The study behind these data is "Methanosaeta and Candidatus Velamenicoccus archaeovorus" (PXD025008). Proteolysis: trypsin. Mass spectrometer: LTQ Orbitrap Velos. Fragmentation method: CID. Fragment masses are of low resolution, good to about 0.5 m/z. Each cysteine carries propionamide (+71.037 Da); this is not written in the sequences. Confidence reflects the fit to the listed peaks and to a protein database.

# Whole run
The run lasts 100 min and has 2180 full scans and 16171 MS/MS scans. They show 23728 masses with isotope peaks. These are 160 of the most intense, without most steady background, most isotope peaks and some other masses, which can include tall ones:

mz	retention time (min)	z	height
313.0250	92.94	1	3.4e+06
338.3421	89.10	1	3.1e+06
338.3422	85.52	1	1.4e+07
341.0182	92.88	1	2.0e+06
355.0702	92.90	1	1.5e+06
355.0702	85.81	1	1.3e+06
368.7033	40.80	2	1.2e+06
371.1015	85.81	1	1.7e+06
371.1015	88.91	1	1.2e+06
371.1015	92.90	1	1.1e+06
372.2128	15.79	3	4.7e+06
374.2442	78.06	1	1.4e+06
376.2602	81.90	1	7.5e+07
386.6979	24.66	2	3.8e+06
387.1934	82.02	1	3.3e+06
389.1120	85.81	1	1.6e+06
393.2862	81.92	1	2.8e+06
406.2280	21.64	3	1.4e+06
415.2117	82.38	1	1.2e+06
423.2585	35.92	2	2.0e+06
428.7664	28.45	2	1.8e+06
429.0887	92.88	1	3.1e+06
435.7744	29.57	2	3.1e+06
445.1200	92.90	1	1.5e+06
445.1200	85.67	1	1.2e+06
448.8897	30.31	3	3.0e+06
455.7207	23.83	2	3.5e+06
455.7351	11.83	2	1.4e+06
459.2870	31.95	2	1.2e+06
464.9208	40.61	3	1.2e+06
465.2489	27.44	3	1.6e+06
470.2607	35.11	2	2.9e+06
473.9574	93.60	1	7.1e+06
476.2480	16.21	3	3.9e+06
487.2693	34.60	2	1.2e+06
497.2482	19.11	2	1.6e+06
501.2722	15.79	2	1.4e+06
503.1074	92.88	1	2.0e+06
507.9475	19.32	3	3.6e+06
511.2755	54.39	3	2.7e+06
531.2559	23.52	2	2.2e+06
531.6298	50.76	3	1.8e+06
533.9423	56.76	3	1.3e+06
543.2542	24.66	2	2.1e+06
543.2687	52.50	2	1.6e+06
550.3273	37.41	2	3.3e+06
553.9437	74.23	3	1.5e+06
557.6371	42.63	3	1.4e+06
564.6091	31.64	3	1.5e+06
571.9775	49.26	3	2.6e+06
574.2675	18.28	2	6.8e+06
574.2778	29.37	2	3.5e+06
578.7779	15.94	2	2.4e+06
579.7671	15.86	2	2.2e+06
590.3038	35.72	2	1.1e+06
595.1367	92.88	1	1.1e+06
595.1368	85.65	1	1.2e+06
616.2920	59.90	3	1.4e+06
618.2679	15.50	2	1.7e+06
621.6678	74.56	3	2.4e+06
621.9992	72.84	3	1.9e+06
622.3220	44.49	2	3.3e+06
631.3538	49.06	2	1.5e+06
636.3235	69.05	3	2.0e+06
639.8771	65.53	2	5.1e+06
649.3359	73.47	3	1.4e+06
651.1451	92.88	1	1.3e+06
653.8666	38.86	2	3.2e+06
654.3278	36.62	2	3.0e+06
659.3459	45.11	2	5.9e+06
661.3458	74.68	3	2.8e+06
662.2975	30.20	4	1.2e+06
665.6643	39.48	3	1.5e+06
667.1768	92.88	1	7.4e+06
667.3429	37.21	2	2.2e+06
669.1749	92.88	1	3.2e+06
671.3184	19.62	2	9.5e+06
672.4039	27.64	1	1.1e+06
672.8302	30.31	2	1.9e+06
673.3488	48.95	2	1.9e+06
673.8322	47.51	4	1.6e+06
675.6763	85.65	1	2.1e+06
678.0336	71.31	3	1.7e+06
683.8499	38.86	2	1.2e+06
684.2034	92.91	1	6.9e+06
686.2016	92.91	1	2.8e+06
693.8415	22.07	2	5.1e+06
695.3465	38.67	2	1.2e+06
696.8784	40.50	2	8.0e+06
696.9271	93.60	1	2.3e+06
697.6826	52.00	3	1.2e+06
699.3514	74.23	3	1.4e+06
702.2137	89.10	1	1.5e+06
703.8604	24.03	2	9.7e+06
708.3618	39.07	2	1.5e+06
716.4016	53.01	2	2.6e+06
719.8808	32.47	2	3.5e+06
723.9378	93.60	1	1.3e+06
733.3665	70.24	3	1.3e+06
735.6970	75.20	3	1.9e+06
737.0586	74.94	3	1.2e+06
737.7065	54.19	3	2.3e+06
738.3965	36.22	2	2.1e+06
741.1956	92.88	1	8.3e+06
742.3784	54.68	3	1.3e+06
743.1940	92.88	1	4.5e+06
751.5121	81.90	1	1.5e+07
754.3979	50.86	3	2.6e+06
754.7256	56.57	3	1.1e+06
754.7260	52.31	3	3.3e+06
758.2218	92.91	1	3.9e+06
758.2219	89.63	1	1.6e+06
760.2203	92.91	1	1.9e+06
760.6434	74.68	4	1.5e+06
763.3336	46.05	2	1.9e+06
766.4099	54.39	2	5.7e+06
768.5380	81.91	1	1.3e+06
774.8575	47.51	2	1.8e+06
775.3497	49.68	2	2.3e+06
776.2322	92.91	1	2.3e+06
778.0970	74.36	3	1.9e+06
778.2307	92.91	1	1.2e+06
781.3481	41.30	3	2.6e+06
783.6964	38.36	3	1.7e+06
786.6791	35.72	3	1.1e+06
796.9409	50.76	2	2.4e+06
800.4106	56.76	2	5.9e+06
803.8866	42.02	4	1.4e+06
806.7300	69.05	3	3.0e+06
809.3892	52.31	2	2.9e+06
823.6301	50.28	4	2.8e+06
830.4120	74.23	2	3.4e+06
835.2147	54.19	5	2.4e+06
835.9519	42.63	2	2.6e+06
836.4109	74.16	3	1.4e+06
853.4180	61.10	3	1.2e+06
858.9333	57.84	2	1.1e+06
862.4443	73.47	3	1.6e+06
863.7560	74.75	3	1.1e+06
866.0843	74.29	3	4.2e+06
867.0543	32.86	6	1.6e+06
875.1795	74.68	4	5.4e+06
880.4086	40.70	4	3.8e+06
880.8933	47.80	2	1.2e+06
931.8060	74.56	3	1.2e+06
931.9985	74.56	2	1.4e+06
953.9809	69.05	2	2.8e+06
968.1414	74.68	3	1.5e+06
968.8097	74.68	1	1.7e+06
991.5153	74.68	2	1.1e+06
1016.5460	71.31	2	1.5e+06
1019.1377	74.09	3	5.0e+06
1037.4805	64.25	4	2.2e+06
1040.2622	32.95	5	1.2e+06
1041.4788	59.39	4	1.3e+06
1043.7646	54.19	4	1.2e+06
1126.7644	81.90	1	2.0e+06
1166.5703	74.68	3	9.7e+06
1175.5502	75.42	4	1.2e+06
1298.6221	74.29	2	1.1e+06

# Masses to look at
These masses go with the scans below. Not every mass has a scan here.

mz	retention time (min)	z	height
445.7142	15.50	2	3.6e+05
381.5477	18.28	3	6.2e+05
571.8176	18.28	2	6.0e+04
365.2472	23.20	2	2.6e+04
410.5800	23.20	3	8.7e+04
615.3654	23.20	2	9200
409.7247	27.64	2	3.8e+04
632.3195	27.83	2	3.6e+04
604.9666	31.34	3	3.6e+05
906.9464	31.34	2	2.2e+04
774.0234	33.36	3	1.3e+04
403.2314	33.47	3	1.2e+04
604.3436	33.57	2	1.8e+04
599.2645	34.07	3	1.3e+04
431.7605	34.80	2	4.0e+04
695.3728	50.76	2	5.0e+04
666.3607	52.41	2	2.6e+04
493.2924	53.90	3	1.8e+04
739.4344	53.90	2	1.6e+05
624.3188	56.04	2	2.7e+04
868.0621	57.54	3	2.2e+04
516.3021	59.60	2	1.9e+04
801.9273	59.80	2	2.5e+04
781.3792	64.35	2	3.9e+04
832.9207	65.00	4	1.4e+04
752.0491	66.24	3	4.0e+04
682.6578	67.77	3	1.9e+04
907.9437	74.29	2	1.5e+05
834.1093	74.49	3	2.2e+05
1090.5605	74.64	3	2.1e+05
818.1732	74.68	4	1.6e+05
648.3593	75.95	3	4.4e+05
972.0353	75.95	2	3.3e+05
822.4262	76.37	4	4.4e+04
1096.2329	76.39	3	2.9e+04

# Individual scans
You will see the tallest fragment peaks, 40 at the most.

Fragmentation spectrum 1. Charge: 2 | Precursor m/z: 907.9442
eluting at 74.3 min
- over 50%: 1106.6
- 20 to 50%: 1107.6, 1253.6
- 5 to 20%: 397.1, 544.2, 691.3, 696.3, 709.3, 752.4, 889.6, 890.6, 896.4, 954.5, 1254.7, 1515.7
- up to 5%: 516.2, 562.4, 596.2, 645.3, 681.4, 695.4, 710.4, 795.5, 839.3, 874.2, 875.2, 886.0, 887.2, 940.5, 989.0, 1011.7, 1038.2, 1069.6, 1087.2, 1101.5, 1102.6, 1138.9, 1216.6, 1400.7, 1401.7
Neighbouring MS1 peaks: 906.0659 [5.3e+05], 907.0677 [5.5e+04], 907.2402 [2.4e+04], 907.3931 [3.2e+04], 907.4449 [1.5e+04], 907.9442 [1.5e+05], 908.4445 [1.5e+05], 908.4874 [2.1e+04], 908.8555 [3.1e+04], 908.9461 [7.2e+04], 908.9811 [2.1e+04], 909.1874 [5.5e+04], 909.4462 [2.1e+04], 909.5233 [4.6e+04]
Assignments:
696.3 → y5
795.5 → y6 +V
896.4 → y7 +T
1106.6 → y9 +PL
1253.6 → y10 +F
1400.7 → y11 +F
1515.7 → y12 +D
562.4 → b5
709.3 → b6 +F
397.1 → b4-18
544.2 → b5-18
691.3 → b6-18
1101.5 → b10-18
681.4 → a6
710.4 → b6 M+1
1102.6 → b10-18 M+1
1107.6 → y9 M+1
1254.7 → y10 M+1
1401.7 → y11 M+1
Rank 1: EGIDFFPLTVEYQEK 99%

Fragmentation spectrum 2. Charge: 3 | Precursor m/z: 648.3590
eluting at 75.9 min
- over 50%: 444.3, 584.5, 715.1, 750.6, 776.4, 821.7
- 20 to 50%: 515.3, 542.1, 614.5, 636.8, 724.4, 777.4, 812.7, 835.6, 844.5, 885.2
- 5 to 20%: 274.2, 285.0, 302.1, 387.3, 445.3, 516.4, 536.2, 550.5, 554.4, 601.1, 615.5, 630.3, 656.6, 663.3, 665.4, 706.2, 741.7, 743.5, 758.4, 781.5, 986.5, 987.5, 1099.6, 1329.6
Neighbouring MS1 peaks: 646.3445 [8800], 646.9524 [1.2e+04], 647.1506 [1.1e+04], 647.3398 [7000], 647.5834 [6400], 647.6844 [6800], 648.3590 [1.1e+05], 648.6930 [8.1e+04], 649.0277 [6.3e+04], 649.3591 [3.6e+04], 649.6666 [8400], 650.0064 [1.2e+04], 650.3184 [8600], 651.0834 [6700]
Assignments:
387.3 → y3 +IVR
444.3 → y4 +G
515.3 → y5 +A
614.5 → y6 +V
743.5 → y7 +E
844.5 → y8 +T
536.2 → y10^2+ +IL
584.5 → y11^2+ +P
821.7 → y15^2+
302.1 → b2 +WD
663.3 → b5 +PYT
776.4 → b6 +L
986.5 → b8 +PI
1099.6 → b9 +L
550.5 → b9^2+
601.1 → b10^2+ +T
1329.6 → b11 +E
665.4 → b11^2+
715.1 → b12^2+ +V
750.6 → b13^2+ +A
835.6 → b15^2+ +GI
885.2 → b16^2+ +V
812.7 → y15-18^2+
758.4 → b6-18
656.6 → b11-18^2+
741.7 → b13-18^2+
445.3 → y4 M+1
516.4 → y5 M+1
615.5 → y6 M+1
777.4 → b6 M+1
987.5 → b8 M+1
Rank 1: WDPYTLPILTEVAGIVR 99%

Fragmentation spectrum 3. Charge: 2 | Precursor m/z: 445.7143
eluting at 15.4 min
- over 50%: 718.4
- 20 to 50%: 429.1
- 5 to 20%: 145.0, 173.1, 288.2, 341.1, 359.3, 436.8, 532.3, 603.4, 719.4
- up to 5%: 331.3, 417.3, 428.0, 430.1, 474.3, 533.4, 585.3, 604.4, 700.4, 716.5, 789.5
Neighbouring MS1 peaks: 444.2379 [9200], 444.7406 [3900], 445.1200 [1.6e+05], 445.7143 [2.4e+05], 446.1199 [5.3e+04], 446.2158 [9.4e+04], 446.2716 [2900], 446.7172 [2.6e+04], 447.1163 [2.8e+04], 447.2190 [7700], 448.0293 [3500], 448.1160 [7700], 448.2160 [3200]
Assignments:
417.3 → y3 +ELR
532.3 → y4 +D
603.4 → y5 +A
718.4 → y6 +D
789.5 → y7 +A
173.1 → b2 +TA
288.2 → b3 +D
359.3 → b4 +A
474.3 → b5 +D
700.4 → y6-18
341.1 → b4-18
145.0 → a2
436.8 → parent-18^2+
533.4 → y4 M+1
604.4 → y5 M+1
719.4 → y6 M+1
Rank 1: TADADELR 99%

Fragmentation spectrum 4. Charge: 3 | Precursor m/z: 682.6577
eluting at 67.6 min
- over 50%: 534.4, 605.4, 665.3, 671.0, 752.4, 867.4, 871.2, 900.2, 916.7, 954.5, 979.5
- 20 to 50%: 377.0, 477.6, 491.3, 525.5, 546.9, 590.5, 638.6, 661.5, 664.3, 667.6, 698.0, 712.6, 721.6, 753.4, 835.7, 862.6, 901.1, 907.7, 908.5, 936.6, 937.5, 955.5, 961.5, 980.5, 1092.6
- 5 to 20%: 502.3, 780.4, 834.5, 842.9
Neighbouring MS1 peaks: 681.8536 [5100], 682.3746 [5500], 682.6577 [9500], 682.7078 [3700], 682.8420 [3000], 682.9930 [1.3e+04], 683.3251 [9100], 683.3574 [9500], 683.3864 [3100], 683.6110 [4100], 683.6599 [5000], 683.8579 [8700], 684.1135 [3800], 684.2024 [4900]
Assignments:
491.3 → y4
605.4 → y5 +N
752.4 → y6 +F
377.0 → y6^2+
867.4 → y7 +D
954.5 → y8 +S
534.4 → y9^2+ +L
842.9 → y16^2+
916.7 → y17^2+ +F
979.5 → b10
1092.6 → b11 +L
546.9 → b11^2+
590.5 → b12^2+ +S
721.6 → b14^2+ +DF
835.7 → b16^2+ +NN
871.2 → b17^2+ +A
936.6 → b18^2+ +M
525.5 → y9-18^2+
502.3 → b5-18
712.6 → b14-18^2+
753.4 → y6 M+1
955.5 → y8 M+1
980.5 → b10 M+1
Rank 1: LTFGTTSDGVLSDFNNAMR 99%

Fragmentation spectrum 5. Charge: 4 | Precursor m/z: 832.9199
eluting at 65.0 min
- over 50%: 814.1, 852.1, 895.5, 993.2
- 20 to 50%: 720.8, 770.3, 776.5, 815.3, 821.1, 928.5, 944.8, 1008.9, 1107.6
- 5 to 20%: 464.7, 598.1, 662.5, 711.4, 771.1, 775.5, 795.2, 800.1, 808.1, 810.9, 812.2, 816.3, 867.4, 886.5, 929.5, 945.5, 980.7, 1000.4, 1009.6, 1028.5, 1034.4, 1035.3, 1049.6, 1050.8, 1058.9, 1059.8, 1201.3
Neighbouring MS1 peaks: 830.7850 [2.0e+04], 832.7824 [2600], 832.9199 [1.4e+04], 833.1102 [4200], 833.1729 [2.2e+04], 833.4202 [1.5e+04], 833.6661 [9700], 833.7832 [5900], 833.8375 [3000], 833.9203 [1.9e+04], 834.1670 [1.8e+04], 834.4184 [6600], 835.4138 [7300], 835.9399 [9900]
Assignments:
928.5 → y8
852.1 → y16^2+
895.5 → y17^2+ +S
944.8 → y18^2+ +V
980.7 → y19^2+ +A
1008.9 → y20^2+ +G
1058.9 → y21^2+ +V
770.3 → b8
814.1 → b18^2+
1201.3 → b26^2+
929.5 → y8 M+1
Rank 1: AEVLN[+0.9840]GGQGSVSIVGAVSPAGGDFTEPVTQNTLR 35%

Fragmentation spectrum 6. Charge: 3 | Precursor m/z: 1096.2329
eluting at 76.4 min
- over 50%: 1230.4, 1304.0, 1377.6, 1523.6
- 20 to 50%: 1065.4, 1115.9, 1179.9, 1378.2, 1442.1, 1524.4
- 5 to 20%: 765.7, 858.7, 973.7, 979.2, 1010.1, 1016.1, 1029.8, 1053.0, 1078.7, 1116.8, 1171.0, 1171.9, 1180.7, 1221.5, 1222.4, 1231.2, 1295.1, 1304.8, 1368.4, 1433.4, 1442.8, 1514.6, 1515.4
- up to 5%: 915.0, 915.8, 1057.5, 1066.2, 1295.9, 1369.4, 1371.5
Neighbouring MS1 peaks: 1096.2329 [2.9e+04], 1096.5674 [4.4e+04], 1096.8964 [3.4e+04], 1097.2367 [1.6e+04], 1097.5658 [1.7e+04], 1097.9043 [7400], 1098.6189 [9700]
Assignments:
973.7 → y10
765.7 → y15^2+
858.7 → y17^2+ +AD
915.0 → y18^2+ +L
979.2 → y19^2+ +Q
1029.8 → y20^2+ +T
1065.4 → y21^2+ +A
1115.9 → y22^2+ +T
1179.9 → y23^2+ +Q
1230.4 → y24^2+ +T
1304.0 → y25^2+ +F
1377.6 → y26^2+ +F
1442.1 → y27^2+ +E
1523.6 → y28^2+ +Y
1016.1 → y28^3+
1057.5 → b8
1371.5 → b24^2+
1295.1 → y25-18^2+ or y25-17^2+
Rank 1: LQYEFFTQTATQLADSVEKIEQAVGTGLAK 99%

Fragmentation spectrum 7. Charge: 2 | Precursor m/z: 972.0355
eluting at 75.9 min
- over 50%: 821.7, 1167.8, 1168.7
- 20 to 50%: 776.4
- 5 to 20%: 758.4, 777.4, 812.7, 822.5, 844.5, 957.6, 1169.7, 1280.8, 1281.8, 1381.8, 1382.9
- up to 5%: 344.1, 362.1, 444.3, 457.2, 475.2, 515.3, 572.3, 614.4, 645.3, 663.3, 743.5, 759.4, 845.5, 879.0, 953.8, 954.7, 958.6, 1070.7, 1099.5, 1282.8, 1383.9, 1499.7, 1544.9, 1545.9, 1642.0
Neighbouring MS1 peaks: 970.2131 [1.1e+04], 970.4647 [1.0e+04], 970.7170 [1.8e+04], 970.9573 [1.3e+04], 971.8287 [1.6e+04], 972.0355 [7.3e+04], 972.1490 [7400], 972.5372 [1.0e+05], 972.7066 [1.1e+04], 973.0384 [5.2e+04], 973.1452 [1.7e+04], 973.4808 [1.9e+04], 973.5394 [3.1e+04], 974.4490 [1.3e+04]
Same neutral mass as scan 2, at another charge and at about the same time. Recurring here: scan 2's b6, b9, y4, y5, y6, y7, y8 and y15^2+.
Assignments:
444.3 → y4
515.3 → y5 +A
614.4 → y6 +V
743.5 → y7 +E
844.5 → y8 +T
957.6 → y9 +L
1070.7 → y10 +I
1167.8 → y11 +P
1280.8 → y12 +L
1381.8 → y13 +T
1544.9 → y14 +Y
821.7 → y15^2+ +P
663.3 → b5
776.4 → b6 +L
1099.5 → b9 +PIL
1499.7 → b13
812.7 → y15-18^2+
645.3 → b5-18
758.4 → b6-18
777.4 → b6 M+1
958.6 → y9 M+1
1168.7 → y11 M+1
1281.8 → y12 M+1
1382.9 → y13 M+1
1545.9 → y14 M+1
Rank 1: WDPYTLPILTEVAGIVR 99%

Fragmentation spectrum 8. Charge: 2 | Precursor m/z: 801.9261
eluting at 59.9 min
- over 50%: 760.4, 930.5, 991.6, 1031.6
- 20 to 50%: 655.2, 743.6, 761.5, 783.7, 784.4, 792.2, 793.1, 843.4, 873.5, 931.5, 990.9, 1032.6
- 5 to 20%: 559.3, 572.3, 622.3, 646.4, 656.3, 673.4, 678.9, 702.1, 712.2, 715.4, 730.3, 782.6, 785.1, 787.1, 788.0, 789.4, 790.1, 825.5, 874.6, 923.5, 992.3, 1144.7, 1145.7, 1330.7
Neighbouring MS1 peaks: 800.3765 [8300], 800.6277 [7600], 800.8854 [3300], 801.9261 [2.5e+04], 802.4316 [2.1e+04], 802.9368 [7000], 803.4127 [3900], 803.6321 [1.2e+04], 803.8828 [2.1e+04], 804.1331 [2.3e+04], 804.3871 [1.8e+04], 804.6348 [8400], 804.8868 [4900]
Assignments:
559.3 → y4
646.4 → y5 +S
760.4 → y6 +N
873.5 → y7 +I
930.5 → y8 +G
1031.6 → y9 +T
1144.7 → y10 +L
702.1 → y12^2+ +EE
572.3 → b5
673.4 → b6 +T
730.3 → b7 +G
843.4 → b8 +I
825.5 → b8-18
793.1 → parent-18^2+
761.5 → y6 M+1
874.6 → y7 M+1
931.5 → y8 M+1
1032.6 → y9 M+1
1145.7 → y10 M+1
Rank 1: LSEELTGINSWVVR 99%

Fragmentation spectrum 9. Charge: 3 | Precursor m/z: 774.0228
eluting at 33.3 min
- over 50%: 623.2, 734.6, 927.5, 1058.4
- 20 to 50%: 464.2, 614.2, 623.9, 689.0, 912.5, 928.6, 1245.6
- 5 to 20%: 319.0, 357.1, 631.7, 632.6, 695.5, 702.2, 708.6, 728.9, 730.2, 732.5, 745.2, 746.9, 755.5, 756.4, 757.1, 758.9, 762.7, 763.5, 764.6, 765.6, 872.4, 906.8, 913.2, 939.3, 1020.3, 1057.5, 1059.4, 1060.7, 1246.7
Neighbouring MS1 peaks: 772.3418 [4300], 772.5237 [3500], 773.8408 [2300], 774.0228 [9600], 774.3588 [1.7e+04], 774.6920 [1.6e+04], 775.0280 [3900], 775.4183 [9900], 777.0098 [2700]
Assignments: no ion series assigned
Rank 1: unassigned

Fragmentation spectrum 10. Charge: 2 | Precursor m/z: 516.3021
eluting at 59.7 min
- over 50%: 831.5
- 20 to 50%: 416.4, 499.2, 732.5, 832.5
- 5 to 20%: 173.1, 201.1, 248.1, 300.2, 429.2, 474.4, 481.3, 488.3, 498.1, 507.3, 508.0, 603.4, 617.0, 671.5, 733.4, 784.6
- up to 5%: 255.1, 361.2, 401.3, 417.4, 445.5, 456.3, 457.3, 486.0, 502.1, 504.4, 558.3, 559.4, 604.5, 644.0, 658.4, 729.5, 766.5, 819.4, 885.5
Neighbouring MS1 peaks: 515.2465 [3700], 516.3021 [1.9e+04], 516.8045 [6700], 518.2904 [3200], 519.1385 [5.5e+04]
Assignments:
248.1 → y2 +TK
361.2 → y3 +L
474.4 → y4 +L
603.4 → y5 +E
732.5 → y6 +E
831.5 → y7 +V
416.4 → y7^2+
201.1 → b2 +SL
300.2 → b3 +V
429.2 → b4 +E
558.3 → b5 +E
671.5 → b6 +L
784.6 → b7 +L
885.5 → b8 +T
456.3 → y4-18
766.5 → b7-18
173.1 → a2
401.3 → a4
507.3 → parent-18^2+
604.5 → y5 M+1
733.4 → y6 M+1
832.5 → y7 M+1
Rank 1: SLVEELLTK 99%

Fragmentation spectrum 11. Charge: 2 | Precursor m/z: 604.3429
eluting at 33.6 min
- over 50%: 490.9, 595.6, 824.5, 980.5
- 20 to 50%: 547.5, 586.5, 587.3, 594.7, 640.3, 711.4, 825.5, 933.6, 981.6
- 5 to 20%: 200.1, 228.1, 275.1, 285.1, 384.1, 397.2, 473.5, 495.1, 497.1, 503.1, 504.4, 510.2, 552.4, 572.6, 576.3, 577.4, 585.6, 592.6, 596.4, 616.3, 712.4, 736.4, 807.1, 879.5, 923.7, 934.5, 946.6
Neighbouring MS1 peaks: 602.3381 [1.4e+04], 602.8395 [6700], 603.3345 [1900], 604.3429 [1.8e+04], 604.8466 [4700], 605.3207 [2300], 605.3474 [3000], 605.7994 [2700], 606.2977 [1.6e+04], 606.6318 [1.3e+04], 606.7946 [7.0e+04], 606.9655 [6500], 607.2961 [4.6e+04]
Assignments:
275.1 → y3 +AGK
503.1 → y5 +ID
640.3 → y6 +H
711.4 → y7 +A
824.5 → y8 +I
980.5 → y10 +GV
490.9 → y10^2+
547.5 → y11^2+ +I
228.1 → b2 +NI
285.1 → b3 +G
384.1 → b4 +V
933.6 → b9
200.1 → a2
595.6 → parent-18^2+
712.4 → y7 M+1
825.5 → y8 M+1
934.5 → b9 M+1
981.6 → y10 M+1
Rank 1: NIGVIAHIDAGK 99%

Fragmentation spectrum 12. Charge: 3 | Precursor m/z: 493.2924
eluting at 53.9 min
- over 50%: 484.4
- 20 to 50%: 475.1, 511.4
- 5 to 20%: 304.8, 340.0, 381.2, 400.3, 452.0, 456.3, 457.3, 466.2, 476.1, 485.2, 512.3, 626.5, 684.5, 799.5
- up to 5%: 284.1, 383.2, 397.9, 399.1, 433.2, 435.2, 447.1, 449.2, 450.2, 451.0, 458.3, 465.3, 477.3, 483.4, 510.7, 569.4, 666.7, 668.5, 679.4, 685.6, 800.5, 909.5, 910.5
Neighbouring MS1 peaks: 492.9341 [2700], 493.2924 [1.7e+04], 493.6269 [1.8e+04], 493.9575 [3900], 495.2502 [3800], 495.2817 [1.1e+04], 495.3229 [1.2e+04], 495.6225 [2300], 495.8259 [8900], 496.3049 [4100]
Assignments:
456.3 → y4
569.4 → y5 +I
684.5 → y6 +D
799.5 → y7 +D
400.3 → y7^2+
484.4 → y9^2+ +PA
626.5 → y12^2+ +QGV
511.4 → b5
679.4 → b7 +PA
397.9 → b8^2+ +D
909.5 → b9 +D
483.4 → a5
457.3 → y4 M+1
512.3 → b5 M+1
685.6 → y6 M+1
800.5 → y7 M+1
910.5 → b9 M+1
Rank 1: ILQGVPADDIPVIK 90%

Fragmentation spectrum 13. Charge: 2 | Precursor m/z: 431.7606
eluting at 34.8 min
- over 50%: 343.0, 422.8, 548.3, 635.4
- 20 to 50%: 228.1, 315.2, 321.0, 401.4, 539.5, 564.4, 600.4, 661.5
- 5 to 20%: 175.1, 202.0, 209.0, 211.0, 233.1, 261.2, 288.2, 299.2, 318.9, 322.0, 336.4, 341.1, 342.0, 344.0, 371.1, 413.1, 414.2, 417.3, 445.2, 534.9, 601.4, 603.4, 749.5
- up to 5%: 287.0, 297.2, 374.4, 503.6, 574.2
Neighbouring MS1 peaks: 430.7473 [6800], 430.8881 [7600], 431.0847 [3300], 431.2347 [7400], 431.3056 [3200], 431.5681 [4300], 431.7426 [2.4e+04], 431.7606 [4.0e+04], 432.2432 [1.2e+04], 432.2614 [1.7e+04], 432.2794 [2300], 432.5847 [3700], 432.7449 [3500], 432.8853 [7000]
Assignments:
175.1 → y1 +R
288.2 → y2 +I
401.4 → y3 +I
564.4 → y4 +Y
635.4 → y5 +A
749.5 → y6 +N
228.1 → b2 +LN
299.2 → b3 +A
445.2 → b4-17
422.8 → parent-18^2+
Rank 1: LNAYIIR 99%

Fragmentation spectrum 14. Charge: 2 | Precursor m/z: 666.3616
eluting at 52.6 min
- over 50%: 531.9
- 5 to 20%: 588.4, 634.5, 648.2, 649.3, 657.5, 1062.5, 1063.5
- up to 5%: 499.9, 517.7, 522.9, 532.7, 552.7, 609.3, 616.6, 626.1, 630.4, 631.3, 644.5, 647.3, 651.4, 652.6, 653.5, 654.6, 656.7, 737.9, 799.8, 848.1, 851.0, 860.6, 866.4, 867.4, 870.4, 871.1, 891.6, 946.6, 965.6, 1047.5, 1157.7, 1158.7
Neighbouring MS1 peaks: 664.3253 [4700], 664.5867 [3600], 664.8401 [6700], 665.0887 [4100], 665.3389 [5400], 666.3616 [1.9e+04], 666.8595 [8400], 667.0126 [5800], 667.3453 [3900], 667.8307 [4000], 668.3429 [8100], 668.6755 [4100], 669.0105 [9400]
Assignments: no ion series assigned
Rank 1: no confident match

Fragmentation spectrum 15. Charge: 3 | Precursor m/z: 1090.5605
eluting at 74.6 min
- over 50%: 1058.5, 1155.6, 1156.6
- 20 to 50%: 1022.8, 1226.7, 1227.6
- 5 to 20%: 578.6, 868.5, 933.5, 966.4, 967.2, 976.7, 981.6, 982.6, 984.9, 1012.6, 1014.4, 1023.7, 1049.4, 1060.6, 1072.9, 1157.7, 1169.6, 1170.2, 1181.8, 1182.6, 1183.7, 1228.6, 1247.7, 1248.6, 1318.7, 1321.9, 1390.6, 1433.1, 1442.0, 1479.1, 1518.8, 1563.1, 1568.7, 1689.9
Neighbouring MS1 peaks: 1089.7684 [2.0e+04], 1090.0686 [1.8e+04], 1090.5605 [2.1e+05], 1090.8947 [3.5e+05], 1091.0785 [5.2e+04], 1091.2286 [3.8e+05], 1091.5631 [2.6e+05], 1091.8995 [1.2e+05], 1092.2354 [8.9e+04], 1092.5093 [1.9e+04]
Assignments:
1058.5 → y9
1155.6 → y10 +P
578.6 → y10^2+
1226.7 → y11 +A
976.7 → y18^2+
1169.6 → y22^2+
933.5 → b9
1247.7 → b12 +SQV
1318.7 → b13 +A
1518.8 → b15 +AE
966.4 → b19^2+
1022.8 → b20^2+ +I
1156.6 → y10 M+1
1227.6 → y11 M+1
1248.6 → b12 M+1
Rank 1: NLSPGTYSISQVAAEGINQIAPEGPWTVELK 60%

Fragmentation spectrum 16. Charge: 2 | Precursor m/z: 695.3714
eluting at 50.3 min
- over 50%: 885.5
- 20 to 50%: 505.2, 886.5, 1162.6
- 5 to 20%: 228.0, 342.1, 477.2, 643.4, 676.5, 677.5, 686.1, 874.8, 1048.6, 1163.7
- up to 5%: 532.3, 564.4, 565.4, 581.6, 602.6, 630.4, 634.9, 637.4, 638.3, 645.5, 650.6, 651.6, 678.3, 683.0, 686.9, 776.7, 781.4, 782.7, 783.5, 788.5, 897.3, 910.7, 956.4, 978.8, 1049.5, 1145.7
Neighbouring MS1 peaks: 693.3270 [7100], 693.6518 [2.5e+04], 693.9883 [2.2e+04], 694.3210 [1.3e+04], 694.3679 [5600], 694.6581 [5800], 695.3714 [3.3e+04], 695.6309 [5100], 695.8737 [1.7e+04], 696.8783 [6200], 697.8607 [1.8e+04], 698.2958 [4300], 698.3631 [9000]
Assignments:
630.4 → y6
788.5 → y8 +SA
885.5 → y9 +P
1048.6 → y10 +Y
1162.6 → y11 +N
638.3 → y12^2+ +I
228.0 → b2 +NI
342.1 → b3 +N
505.2 → b4 +Y
1145.7 → y11-17
477.2 → a4
886.5 → y9 M+1
1049.5 → y10 M+1
1163.7 → y11 M+1
Rank 1: NINYPSALEGALK 99%

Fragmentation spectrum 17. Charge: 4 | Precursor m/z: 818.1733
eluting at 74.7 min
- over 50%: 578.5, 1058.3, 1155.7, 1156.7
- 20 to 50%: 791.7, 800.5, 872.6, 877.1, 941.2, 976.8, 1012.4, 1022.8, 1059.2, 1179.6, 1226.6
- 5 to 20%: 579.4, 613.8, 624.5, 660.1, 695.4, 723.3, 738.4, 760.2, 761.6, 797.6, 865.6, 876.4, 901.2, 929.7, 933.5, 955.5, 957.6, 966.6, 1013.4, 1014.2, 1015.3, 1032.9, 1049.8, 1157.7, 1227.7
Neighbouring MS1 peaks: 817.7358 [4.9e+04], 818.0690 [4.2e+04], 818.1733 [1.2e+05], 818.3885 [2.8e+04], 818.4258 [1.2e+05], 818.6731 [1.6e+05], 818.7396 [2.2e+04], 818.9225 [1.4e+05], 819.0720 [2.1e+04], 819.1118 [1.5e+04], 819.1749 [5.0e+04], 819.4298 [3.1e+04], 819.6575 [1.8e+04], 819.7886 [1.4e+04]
Assignments:
872.6 → y7
929.7 → y8 +G
1155.7 → y10 +PE
578.5 → y10^2+
1226.6 → y11 +A
791.7 → y14^2+ +NQI
876.4 → y16^2+ +GI
941.2 → y17^2+ +E
976.8 → y18^2+ +A
1012.4 → y19^2+ +A
933.5 → b9
760.2 → b15^2+
1022.8 → b20^2+
1058.3 → b21^2+ +A
1156.7 → y10 M+1
1227.7 → y11 M+1
Rank 1: NLSPGTYSISQVAAEGINQIAPEGPWTVELK 90%

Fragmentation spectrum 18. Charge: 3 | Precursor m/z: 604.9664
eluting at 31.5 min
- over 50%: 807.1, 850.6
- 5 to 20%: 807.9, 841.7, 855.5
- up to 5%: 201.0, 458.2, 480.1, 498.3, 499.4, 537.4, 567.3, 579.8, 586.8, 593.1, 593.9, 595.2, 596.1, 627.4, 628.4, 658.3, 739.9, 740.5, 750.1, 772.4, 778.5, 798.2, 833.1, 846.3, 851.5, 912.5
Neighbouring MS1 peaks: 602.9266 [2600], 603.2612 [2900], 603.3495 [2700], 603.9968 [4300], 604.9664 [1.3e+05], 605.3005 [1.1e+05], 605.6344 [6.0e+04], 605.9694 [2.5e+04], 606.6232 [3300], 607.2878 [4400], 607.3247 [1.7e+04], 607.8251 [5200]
Assignments:
498.3 → y4
627.4 → y5 +E
740.5 → y6 +L
855.5 → y7 +D
912.5 → y8 +G
778.5 → y14^2+
807.1 → y15^2+ +G
850.6 → y16^2+ +S
537.4 → b11^2+
593.9 → b12^2+ +L
798.2 → y15-18^2+
841.7 → y16-18^2+
499.4 → y4 M+1
628.4 → y5 M+1
Rank 1: ISGGSKIEEGDLEYSTK 99%

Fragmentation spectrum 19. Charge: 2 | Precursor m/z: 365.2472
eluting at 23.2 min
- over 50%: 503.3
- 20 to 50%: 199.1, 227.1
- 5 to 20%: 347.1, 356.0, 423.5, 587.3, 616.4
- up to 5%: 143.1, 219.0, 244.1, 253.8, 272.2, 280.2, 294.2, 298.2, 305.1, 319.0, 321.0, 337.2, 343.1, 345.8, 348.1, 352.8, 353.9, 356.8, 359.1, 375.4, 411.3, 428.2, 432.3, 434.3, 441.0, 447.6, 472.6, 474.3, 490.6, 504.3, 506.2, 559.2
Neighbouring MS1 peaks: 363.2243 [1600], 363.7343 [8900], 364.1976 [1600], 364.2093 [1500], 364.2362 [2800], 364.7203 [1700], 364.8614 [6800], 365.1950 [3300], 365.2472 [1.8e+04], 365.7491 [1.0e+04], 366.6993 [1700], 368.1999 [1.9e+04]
Assignments:
432.3 → y4
503.3 → y5 +A
616.4 → y6 +I
227.1 → b2 +II
298.2 → b3 +A
411.3 → b4 +I
199.1 → a2
356.0 → parent-18^2+
504.3 → y5 M+1
Rank 1: IIAIATK 90%

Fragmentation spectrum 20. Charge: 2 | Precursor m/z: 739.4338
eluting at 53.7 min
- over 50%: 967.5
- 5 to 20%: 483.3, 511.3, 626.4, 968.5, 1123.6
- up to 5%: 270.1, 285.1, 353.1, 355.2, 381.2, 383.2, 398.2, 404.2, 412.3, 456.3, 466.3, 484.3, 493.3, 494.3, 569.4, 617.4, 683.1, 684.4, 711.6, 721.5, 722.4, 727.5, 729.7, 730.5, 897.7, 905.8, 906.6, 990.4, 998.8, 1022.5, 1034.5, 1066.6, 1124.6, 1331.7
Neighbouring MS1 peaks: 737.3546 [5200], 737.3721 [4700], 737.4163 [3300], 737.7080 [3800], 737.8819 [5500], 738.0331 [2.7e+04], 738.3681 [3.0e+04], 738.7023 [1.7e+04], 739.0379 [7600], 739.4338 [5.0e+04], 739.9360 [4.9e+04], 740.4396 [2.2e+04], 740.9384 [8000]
Same neutral mass as scan 12, in a different charge state and at about the same time. Shared peaks include scan 12's b5, y4, y5, y6 and y12^2+.
Assignments:
456.3 → y4
569.4 → y5 +I
684.4 → y6 +D
967.5 → y9 +PAD
1123.6 → y11 +GV
626.4 → y12^2+ +Q
355.2 → b3 +ILQ
511.3 → b5 +GV
1022.5 → b10
1331.7 → b13 +PVI
617.4 → y12-18^2+
493.3 → b5-18
494.3 → b5-17
483.3 → a5
968.5 → y9 M+1
1124.6 → y11 M+1
Rank 1: ILQGVPADDIPVIK 99%

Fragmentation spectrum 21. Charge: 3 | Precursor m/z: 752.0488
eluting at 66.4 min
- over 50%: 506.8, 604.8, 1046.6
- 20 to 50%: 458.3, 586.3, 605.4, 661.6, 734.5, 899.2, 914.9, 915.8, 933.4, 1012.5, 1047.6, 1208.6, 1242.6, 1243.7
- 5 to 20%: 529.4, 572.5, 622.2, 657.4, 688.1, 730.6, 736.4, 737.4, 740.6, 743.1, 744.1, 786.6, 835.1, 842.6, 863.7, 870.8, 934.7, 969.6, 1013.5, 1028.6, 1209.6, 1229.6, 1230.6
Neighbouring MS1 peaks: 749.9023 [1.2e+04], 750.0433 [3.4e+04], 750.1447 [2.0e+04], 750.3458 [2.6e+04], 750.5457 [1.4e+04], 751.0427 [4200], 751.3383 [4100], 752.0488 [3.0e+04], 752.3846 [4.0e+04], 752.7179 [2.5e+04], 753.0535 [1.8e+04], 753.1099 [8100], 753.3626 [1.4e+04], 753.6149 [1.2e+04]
Assignments: no ion series assigned
Rank 1: not identified

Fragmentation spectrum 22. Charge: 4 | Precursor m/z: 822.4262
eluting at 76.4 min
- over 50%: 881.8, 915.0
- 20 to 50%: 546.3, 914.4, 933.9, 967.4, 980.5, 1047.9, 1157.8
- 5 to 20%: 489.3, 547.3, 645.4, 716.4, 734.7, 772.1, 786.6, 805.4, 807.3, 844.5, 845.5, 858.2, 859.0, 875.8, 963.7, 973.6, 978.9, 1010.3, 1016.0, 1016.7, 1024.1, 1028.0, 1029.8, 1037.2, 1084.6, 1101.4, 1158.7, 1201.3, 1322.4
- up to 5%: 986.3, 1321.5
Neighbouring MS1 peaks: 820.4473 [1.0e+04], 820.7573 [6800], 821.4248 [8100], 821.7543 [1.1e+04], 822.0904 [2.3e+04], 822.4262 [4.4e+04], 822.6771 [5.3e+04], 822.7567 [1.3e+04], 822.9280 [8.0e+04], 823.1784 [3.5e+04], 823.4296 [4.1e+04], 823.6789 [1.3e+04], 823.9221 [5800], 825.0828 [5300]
Same neutral mass as scan 6, in a different charge state and at about the same time. Recurring here: that scan's y10, y18^2+, y19^2+, y20^2+ and y28^3+.
Assignments:
489.3 → y5
546.3 → y6 +G
645.4 → y7 +V
716.4 → y8 +A
844.5 → y9 +Q
973.6 → y10 +E
915.0 → y18^2+
978.9 → y19^2+ +Q
1029.8 → y20^2+ +T
1016.0 → y28^3+
1037.2 → b18^2+
1101.4 → b19^2+ +K
1157.8 → b20^2+ +I
1321.5 → b23^2+ +EQA
963.7 → b17-18^2+
1028.0 → b18-18^2+
547.3 → y6 M+1
845.5 → y9 M+1
Rank 1: LQYEFFTQTATQLADSVEKIEQAVGTGLAK 90%

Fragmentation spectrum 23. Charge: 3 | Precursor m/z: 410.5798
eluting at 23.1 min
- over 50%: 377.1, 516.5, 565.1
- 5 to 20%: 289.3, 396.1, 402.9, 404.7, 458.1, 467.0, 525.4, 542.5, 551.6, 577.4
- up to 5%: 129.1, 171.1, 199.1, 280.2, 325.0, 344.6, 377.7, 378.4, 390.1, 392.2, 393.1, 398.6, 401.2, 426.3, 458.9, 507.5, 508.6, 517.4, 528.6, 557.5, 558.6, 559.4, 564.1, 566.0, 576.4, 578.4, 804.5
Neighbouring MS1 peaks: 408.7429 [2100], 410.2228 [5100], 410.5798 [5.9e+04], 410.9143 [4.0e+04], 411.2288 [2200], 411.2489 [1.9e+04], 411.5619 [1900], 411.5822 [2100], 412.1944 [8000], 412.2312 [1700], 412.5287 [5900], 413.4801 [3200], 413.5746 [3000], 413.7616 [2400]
Assignments:
577.4 → y5
289.3 → y5^2+
804.5 → y7 +VK
402.9 → y7^2+
467.0 → y8^2+ +Q
516.5 → y9^2+ +V
565.1 → y10^2+ +P
377.1 → y10^3+
199.1 → b2 +TP
426.3 → b4 +VQ
525.4 → b5 +V
542.5 → b10^2+
129.1 → y1-18
171.1 → a2
458.1 → y8-18^2+ or y8-17^2+
578.4 → y5 M+1
Rank 1: TPVQVKPGIYK 99%

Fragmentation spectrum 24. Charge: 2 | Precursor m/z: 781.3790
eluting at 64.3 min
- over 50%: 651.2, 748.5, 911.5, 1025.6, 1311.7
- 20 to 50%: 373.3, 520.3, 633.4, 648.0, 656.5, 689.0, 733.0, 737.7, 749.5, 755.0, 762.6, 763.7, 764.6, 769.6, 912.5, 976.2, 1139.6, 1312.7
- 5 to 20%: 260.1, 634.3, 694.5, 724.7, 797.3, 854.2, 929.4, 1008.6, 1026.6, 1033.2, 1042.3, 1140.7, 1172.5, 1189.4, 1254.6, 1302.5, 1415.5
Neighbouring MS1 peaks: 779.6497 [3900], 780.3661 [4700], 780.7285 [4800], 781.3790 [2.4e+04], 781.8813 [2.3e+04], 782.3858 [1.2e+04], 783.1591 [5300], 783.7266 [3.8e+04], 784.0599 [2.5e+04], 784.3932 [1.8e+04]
Assignments:
260.1 → y2 +IK
373.3 → y3 +L
520.3 → y4 +F
633.4 → y5 +L
748.5 → y6 +D
911.5 → y7 +Y
1025.6 → y8 +N
1139.6 → y9 +N
1254.6 → y10 +D
1311.7 → y11 +G
656.5 → y11^2+
737.7 → y12^2+ +Y
651.2 → b6
929.4 → b8 +YD
1042.3 → b9 +L
1189.4 → b10 +F
1302.5 → b11 +L
1415.5 → b12 +I
797.3 → b7-17
1172.5 → b10-17
749.5 → y6 M+1
912.5 → y7 M+1
1026.6 → y8 M+1
1140.7 → y9 M+1
1312.7 → y11 M+1
Rank 1: SYGDNNYDLFLIK 99%

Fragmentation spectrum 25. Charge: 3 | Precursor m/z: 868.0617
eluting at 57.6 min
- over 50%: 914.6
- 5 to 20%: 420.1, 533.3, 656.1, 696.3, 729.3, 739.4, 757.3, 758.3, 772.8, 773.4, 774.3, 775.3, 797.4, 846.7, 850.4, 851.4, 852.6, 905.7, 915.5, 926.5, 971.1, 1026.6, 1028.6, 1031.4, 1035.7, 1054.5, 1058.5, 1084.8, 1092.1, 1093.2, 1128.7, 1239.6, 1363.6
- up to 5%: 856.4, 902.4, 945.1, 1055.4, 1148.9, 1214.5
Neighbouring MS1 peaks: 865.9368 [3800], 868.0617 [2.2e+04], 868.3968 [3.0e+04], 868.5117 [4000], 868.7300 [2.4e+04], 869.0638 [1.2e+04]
Assignments:
420.1 → y3 +NMR
533.3 → y4 +L
696.3 → y5 +Y
797.4 → y6 +T
926.5 → y7 +E
1054.5 → y8 +Q
1239.6 → y10 +GQ
729.3 → y12^2+ +FA
772.8 → y13^2+ +S
914.6 → y16^2+ +PDA
971.1 → y17^2+ +L
1028.6 → y18^2+ +D
1093.2 → y19^2+ +E
1128.7 → y20^2+ +A
775.3 → b8
1058.5 → b11 +PDA
1363.6 → b14 +SFA
1035.7 → b20^2+
1092.1 → b21^2+ +L
905.7 → y16-18^2+
757.3 → b8-18
945.1 → b19-18^2+
1026.6 → b20-18^2+
758.3 → b8-18 M+1
1055.4 → y8 M+1
Rank 1: SSATAEDLPDASFAGQQETYLNMR 99%

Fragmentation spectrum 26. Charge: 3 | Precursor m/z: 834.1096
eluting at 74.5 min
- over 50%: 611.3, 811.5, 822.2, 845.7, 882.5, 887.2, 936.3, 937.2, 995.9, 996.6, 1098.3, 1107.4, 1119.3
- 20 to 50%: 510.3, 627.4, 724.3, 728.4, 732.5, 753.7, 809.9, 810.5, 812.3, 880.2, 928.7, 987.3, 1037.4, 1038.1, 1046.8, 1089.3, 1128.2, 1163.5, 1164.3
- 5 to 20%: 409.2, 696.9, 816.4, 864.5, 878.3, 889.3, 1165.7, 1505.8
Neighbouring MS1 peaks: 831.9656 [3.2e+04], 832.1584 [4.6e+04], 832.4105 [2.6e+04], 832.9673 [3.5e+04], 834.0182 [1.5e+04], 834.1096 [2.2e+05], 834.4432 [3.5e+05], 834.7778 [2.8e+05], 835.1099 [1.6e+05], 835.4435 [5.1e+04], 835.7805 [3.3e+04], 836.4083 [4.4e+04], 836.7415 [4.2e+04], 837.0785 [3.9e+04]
Assignments:
409.2 → y3 +YAR
510.3 → y4 +T
611.3 → y5 +T
724.3 → y6 +L
811.5 → y7 +S
882.5 → y8 +A
1165.7 → y11 +GLI
887.2 → y17^2+
1107.4 → y21^2+
627.4 → b5
728.4 → b6 +T
1505.8 → b14
753.7 → b14^2+
809.9 → b15^2+ +I
845.7 → b16^2+ +A
889.3 → b17^2+ +S
995.9 → b19^2+ +LT
1046.8 → b20^2+ +T
1128.2 → b21^2+ +Y
1163.5 → b22^2+ +A
864.5 → y8-18
878.3 → y17-18^2+
928.7 → y18-18^2+
880.2 → b17-18^2+
987.3 → b19-18^2+
1119.3 → b21-18^2+
696.9 → y13^2+ or b13^2+
812.3 → y7 M+1
Rank 1: ICPIETPEGPNIGLIASLTTYAR 99%

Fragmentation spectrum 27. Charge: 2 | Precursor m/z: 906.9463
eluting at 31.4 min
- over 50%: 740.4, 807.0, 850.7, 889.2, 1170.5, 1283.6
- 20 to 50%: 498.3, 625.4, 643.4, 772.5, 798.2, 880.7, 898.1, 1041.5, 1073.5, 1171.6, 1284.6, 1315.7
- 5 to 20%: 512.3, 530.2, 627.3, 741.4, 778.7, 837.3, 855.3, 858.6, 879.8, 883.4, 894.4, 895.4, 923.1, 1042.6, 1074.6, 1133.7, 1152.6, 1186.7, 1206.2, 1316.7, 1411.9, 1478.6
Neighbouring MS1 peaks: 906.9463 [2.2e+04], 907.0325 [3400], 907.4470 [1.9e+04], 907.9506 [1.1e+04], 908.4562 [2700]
The same neutral mass as scan 18, at another charge and at about the same time. The peaks in common include scan 18's y4, y5, y6, y7, y14^2+, y15^2+ and y16^2+.
Assignments:
498.3 → y4
627.3 → y5 +E
740.4 → y6 +L
855.3 → y7 +D
1041.5 → y9 +EG
1170.5 → y10 +E
1283.6 → y11 +I
778.7 → y14^2+ +GSK
807.0 → y15^2+ +G
850.7 → y16^2+ +S
530.2 → b6
643.4 → b7 +I
772.5 → b8 +E
1073.5 → b11 +EGD
1186.7 → b12 +L
1315.7 → b13 +E
1478.6 → b14 +Y
894.4 → y8-18
1152.6 → y10-18
512.3 → b6-18
625.4 → b7-18
898.1 → parent-18^2+
741.4 → y6 M+1
1042.6 → y9 M+1
1074.6 → b11 M+1
1171.6 → y10 M+1
1284.6 → y11 M+1
1316.7 → b13 M+1
Rank 1: ISGGSKIEEGDLEYSTK 99%

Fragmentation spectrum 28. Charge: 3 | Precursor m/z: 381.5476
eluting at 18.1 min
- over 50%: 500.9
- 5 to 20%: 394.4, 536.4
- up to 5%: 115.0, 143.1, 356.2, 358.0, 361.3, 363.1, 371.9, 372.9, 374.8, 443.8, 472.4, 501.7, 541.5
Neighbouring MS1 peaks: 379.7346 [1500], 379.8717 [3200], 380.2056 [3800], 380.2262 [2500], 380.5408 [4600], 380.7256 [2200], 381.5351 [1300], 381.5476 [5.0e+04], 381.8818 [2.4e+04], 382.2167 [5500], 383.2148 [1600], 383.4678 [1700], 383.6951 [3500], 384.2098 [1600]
Assignments:
394.4 → y6^2+
472.4 → y8^2+ +GV
500.9 → y9^2+ +G
536.4 → y10^2+ +A
143.1 → b2 +AA
356.2 → b5 +GGV
Rank 1: AAGGVVEEVRR 99%

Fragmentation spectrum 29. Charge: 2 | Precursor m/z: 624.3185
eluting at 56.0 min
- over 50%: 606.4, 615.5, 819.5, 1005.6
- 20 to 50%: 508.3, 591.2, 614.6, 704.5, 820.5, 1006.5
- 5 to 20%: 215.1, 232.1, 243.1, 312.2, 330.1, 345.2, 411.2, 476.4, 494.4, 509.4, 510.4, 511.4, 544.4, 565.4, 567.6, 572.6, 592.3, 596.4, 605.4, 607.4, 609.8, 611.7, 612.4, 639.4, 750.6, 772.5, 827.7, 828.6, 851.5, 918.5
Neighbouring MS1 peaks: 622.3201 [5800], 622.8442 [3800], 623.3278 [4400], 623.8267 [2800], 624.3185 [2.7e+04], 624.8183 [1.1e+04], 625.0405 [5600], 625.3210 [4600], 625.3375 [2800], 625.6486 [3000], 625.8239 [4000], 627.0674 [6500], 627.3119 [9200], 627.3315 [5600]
Assignments:
232.1 → y2 +GR
345.2 → y3 +L
476.4 → y4 +M
591.2 → y5 +D
704.5 → y6 +L
819.5 → y7 +D
918.5 → y8 +V
1005.6 → y9 +S
243.1 → b2 +LE
330.1 → b3 +S
544.4 → b5 +VD
772.5 → b7 +LD
494.4 → y9-18^2+
312.2 → b3-18
411.2 → b4-18
639.4 → b6-18
615.5 → parent-18^2+
592.3 → y5 M+1
820.5 → y7 M+1
1006.5 → y9 M+1
Rank 1: LESVDLDMLGR 99%

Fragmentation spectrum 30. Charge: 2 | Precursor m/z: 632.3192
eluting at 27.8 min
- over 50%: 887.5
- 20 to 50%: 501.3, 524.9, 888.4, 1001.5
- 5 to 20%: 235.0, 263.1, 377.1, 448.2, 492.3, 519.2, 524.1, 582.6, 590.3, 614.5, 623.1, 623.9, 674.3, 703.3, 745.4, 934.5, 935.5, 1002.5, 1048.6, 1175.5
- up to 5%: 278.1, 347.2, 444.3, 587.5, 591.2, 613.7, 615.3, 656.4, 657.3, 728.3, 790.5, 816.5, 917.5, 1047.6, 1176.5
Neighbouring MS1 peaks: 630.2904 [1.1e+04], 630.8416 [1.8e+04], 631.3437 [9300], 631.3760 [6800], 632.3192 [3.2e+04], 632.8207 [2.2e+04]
Assignments:
347.2 → y3 +GDR
448.2 → y4 +T
519.2 → y5 +A
590.3 → y6 +A
703.3 → y7 +L
790.5 → y8 +S
887.5 → y9 +P
444.3 → y9^2+
1001.5 → y10 +N
501.3 → y10^2+
263.1 → b2 +VY
377.1 → b3 +N
674.3 → b6 +PSL
745.4 → b7 +A
816.5 → b8 +A
917.5 → b9 +T
656.4 → b6-18
657.3 → b6-17
728.3 → b7-17
235.0 → a2
623.1 → parent-18^2+
591.2 → y6 M+1
888.4 → y9 M+1
1002.5 → y10 M+1
Rank 1: VYNPSLAATGDR 99%

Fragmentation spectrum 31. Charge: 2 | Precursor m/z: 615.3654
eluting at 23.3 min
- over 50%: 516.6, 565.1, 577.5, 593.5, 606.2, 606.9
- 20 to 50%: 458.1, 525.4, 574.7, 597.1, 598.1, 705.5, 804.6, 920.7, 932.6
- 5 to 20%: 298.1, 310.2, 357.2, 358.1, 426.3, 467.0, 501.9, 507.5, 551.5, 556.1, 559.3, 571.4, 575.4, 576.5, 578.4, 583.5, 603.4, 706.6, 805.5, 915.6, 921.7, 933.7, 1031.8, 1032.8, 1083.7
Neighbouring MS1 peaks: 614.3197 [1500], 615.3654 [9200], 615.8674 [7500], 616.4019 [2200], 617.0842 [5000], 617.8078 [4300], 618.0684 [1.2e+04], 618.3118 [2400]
The same neutral mass as scan 23, at another charge and at about the same time. Shared peaks include that scan's b4, b5, y5, y7, y8^2+, y9^2+ and y10^2+.
Assignments:
310.2 → y2 +YK
577.5 → y5 +PGI
705.5 → y6 +K
804.6 → y7 +V
932.6 → y8 +Q
467.0 → y8^2+
1031.8 → y9 +V
516.6 → y9^2+
565.1 → y10^2+ +P
298.1 → b3 +TPV
426.3 → b4 +Q
525.4 → b5 +V
920.7 → b9
1083.7 → b10 +Y
915.6 → y8-17
606.2 → parent-18^2+
578.4 → y5 M+1
706.6 → y6 M+1
805.5 → y7 M+1
921.7 → b9 M+1
933.7 → y8 M+1
1032.8 → y9 M+1
Rank 1: TPVQVKPGIYK 99%

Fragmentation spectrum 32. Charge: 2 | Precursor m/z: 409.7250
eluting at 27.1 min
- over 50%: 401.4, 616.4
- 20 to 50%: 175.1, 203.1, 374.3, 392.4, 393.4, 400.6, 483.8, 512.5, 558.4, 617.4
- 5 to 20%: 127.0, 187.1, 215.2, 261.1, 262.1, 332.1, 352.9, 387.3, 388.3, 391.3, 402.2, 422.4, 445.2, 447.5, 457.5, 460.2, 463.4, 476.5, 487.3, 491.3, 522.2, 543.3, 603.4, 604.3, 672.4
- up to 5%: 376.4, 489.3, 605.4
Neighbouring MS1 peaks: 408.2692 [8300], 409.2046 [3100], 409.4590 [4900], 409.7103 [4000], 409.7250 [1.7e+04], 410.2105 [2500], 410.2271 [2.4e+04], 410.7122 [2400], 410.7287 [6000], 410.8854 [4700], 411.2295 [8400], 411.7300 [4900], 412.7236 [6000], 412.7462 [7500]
Assignments:
261.1 → y2 +NK
374.3 → y3 +L
487.3 → y4 +I
616.4 → y5 +E
203.1 → b2 +AM
332.1 → b3 +E
445.2 → b4 +I
558.4 → b5 +L
672.4 → b6 +N
175.1 → a2
400.6 → parent-18^2+
617.4 → y5 M+1
Rank 1: AMEILNK 99%

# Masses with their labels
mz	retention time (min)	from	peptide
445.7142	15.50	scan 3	TADADELR
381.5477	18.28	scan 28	AAGGVVEEVRR
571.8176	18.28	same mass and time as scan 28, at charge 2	AAGGVVEEVRR
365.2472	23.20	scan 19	IIAIATK
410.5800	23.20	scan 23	TPVQVKPGIYK
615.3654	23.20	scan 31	TPVQVKPGIYK
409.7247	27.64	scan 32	AMEILNK
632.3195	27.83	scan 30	VYNPSLAATGDR
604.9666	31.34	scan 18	ISGGSKIEEGDLEYSTK
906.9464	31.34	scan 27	ISGGSKIEEGDLEYSTK
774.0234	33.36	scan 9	not assigned
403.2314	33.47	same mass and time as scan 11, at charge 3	NIGVIAHIDAGK
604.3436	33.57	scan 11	NIGVIAHIDAGK
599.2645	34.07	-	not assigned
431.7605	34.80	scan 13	LNAYIIR
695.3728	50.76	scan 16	NINYPSALEGALK
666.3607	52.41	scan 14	not assigned
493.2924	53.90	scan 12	ILQGVPADDIPVIK
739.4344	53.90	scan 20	ILQGVPADDIPVIK
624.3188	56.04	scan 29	LESVDLDMLGR
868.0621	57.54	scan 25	SSATAEDLPDASFAGQQETYLNMR
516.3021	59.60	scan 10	SLVEELLTK
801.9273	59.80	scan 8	LSEELTGINSWVVR
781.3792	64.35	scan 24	SYGDNNYDLFLIK
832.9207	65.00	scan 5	AEVLN[+0.9840]GGQGSVSIVGAVSPAGGDFTEPVTQNTLR (only a guess)
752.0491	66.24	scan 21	not assigned
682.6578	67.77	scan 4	LTFGTTSDGVLSDFNNAMR
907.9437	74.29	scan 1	EGIDFFPLTVEYQEK
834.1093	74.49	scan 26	ICPIETPEGPNIGLIASLTTYAR
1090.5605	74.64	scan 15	NLSPGTYSISQVAAEGINQIAPEGPWTVELK (uncertain)
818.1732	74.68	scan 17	NLSPGTYSISQVAAEGINQIAPEGPWTVELK
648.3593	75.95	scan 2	WDPYTLPILTEVAGIVR
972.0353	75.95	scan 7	WDPYTLPILTEVAGIVR
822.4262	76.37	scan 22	LQYEFFTQTATQLADSVEKIEQAVGTGLAK
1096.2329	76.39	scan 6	LQYEFFTQTATQLADSVEKIEQAVGTGLAK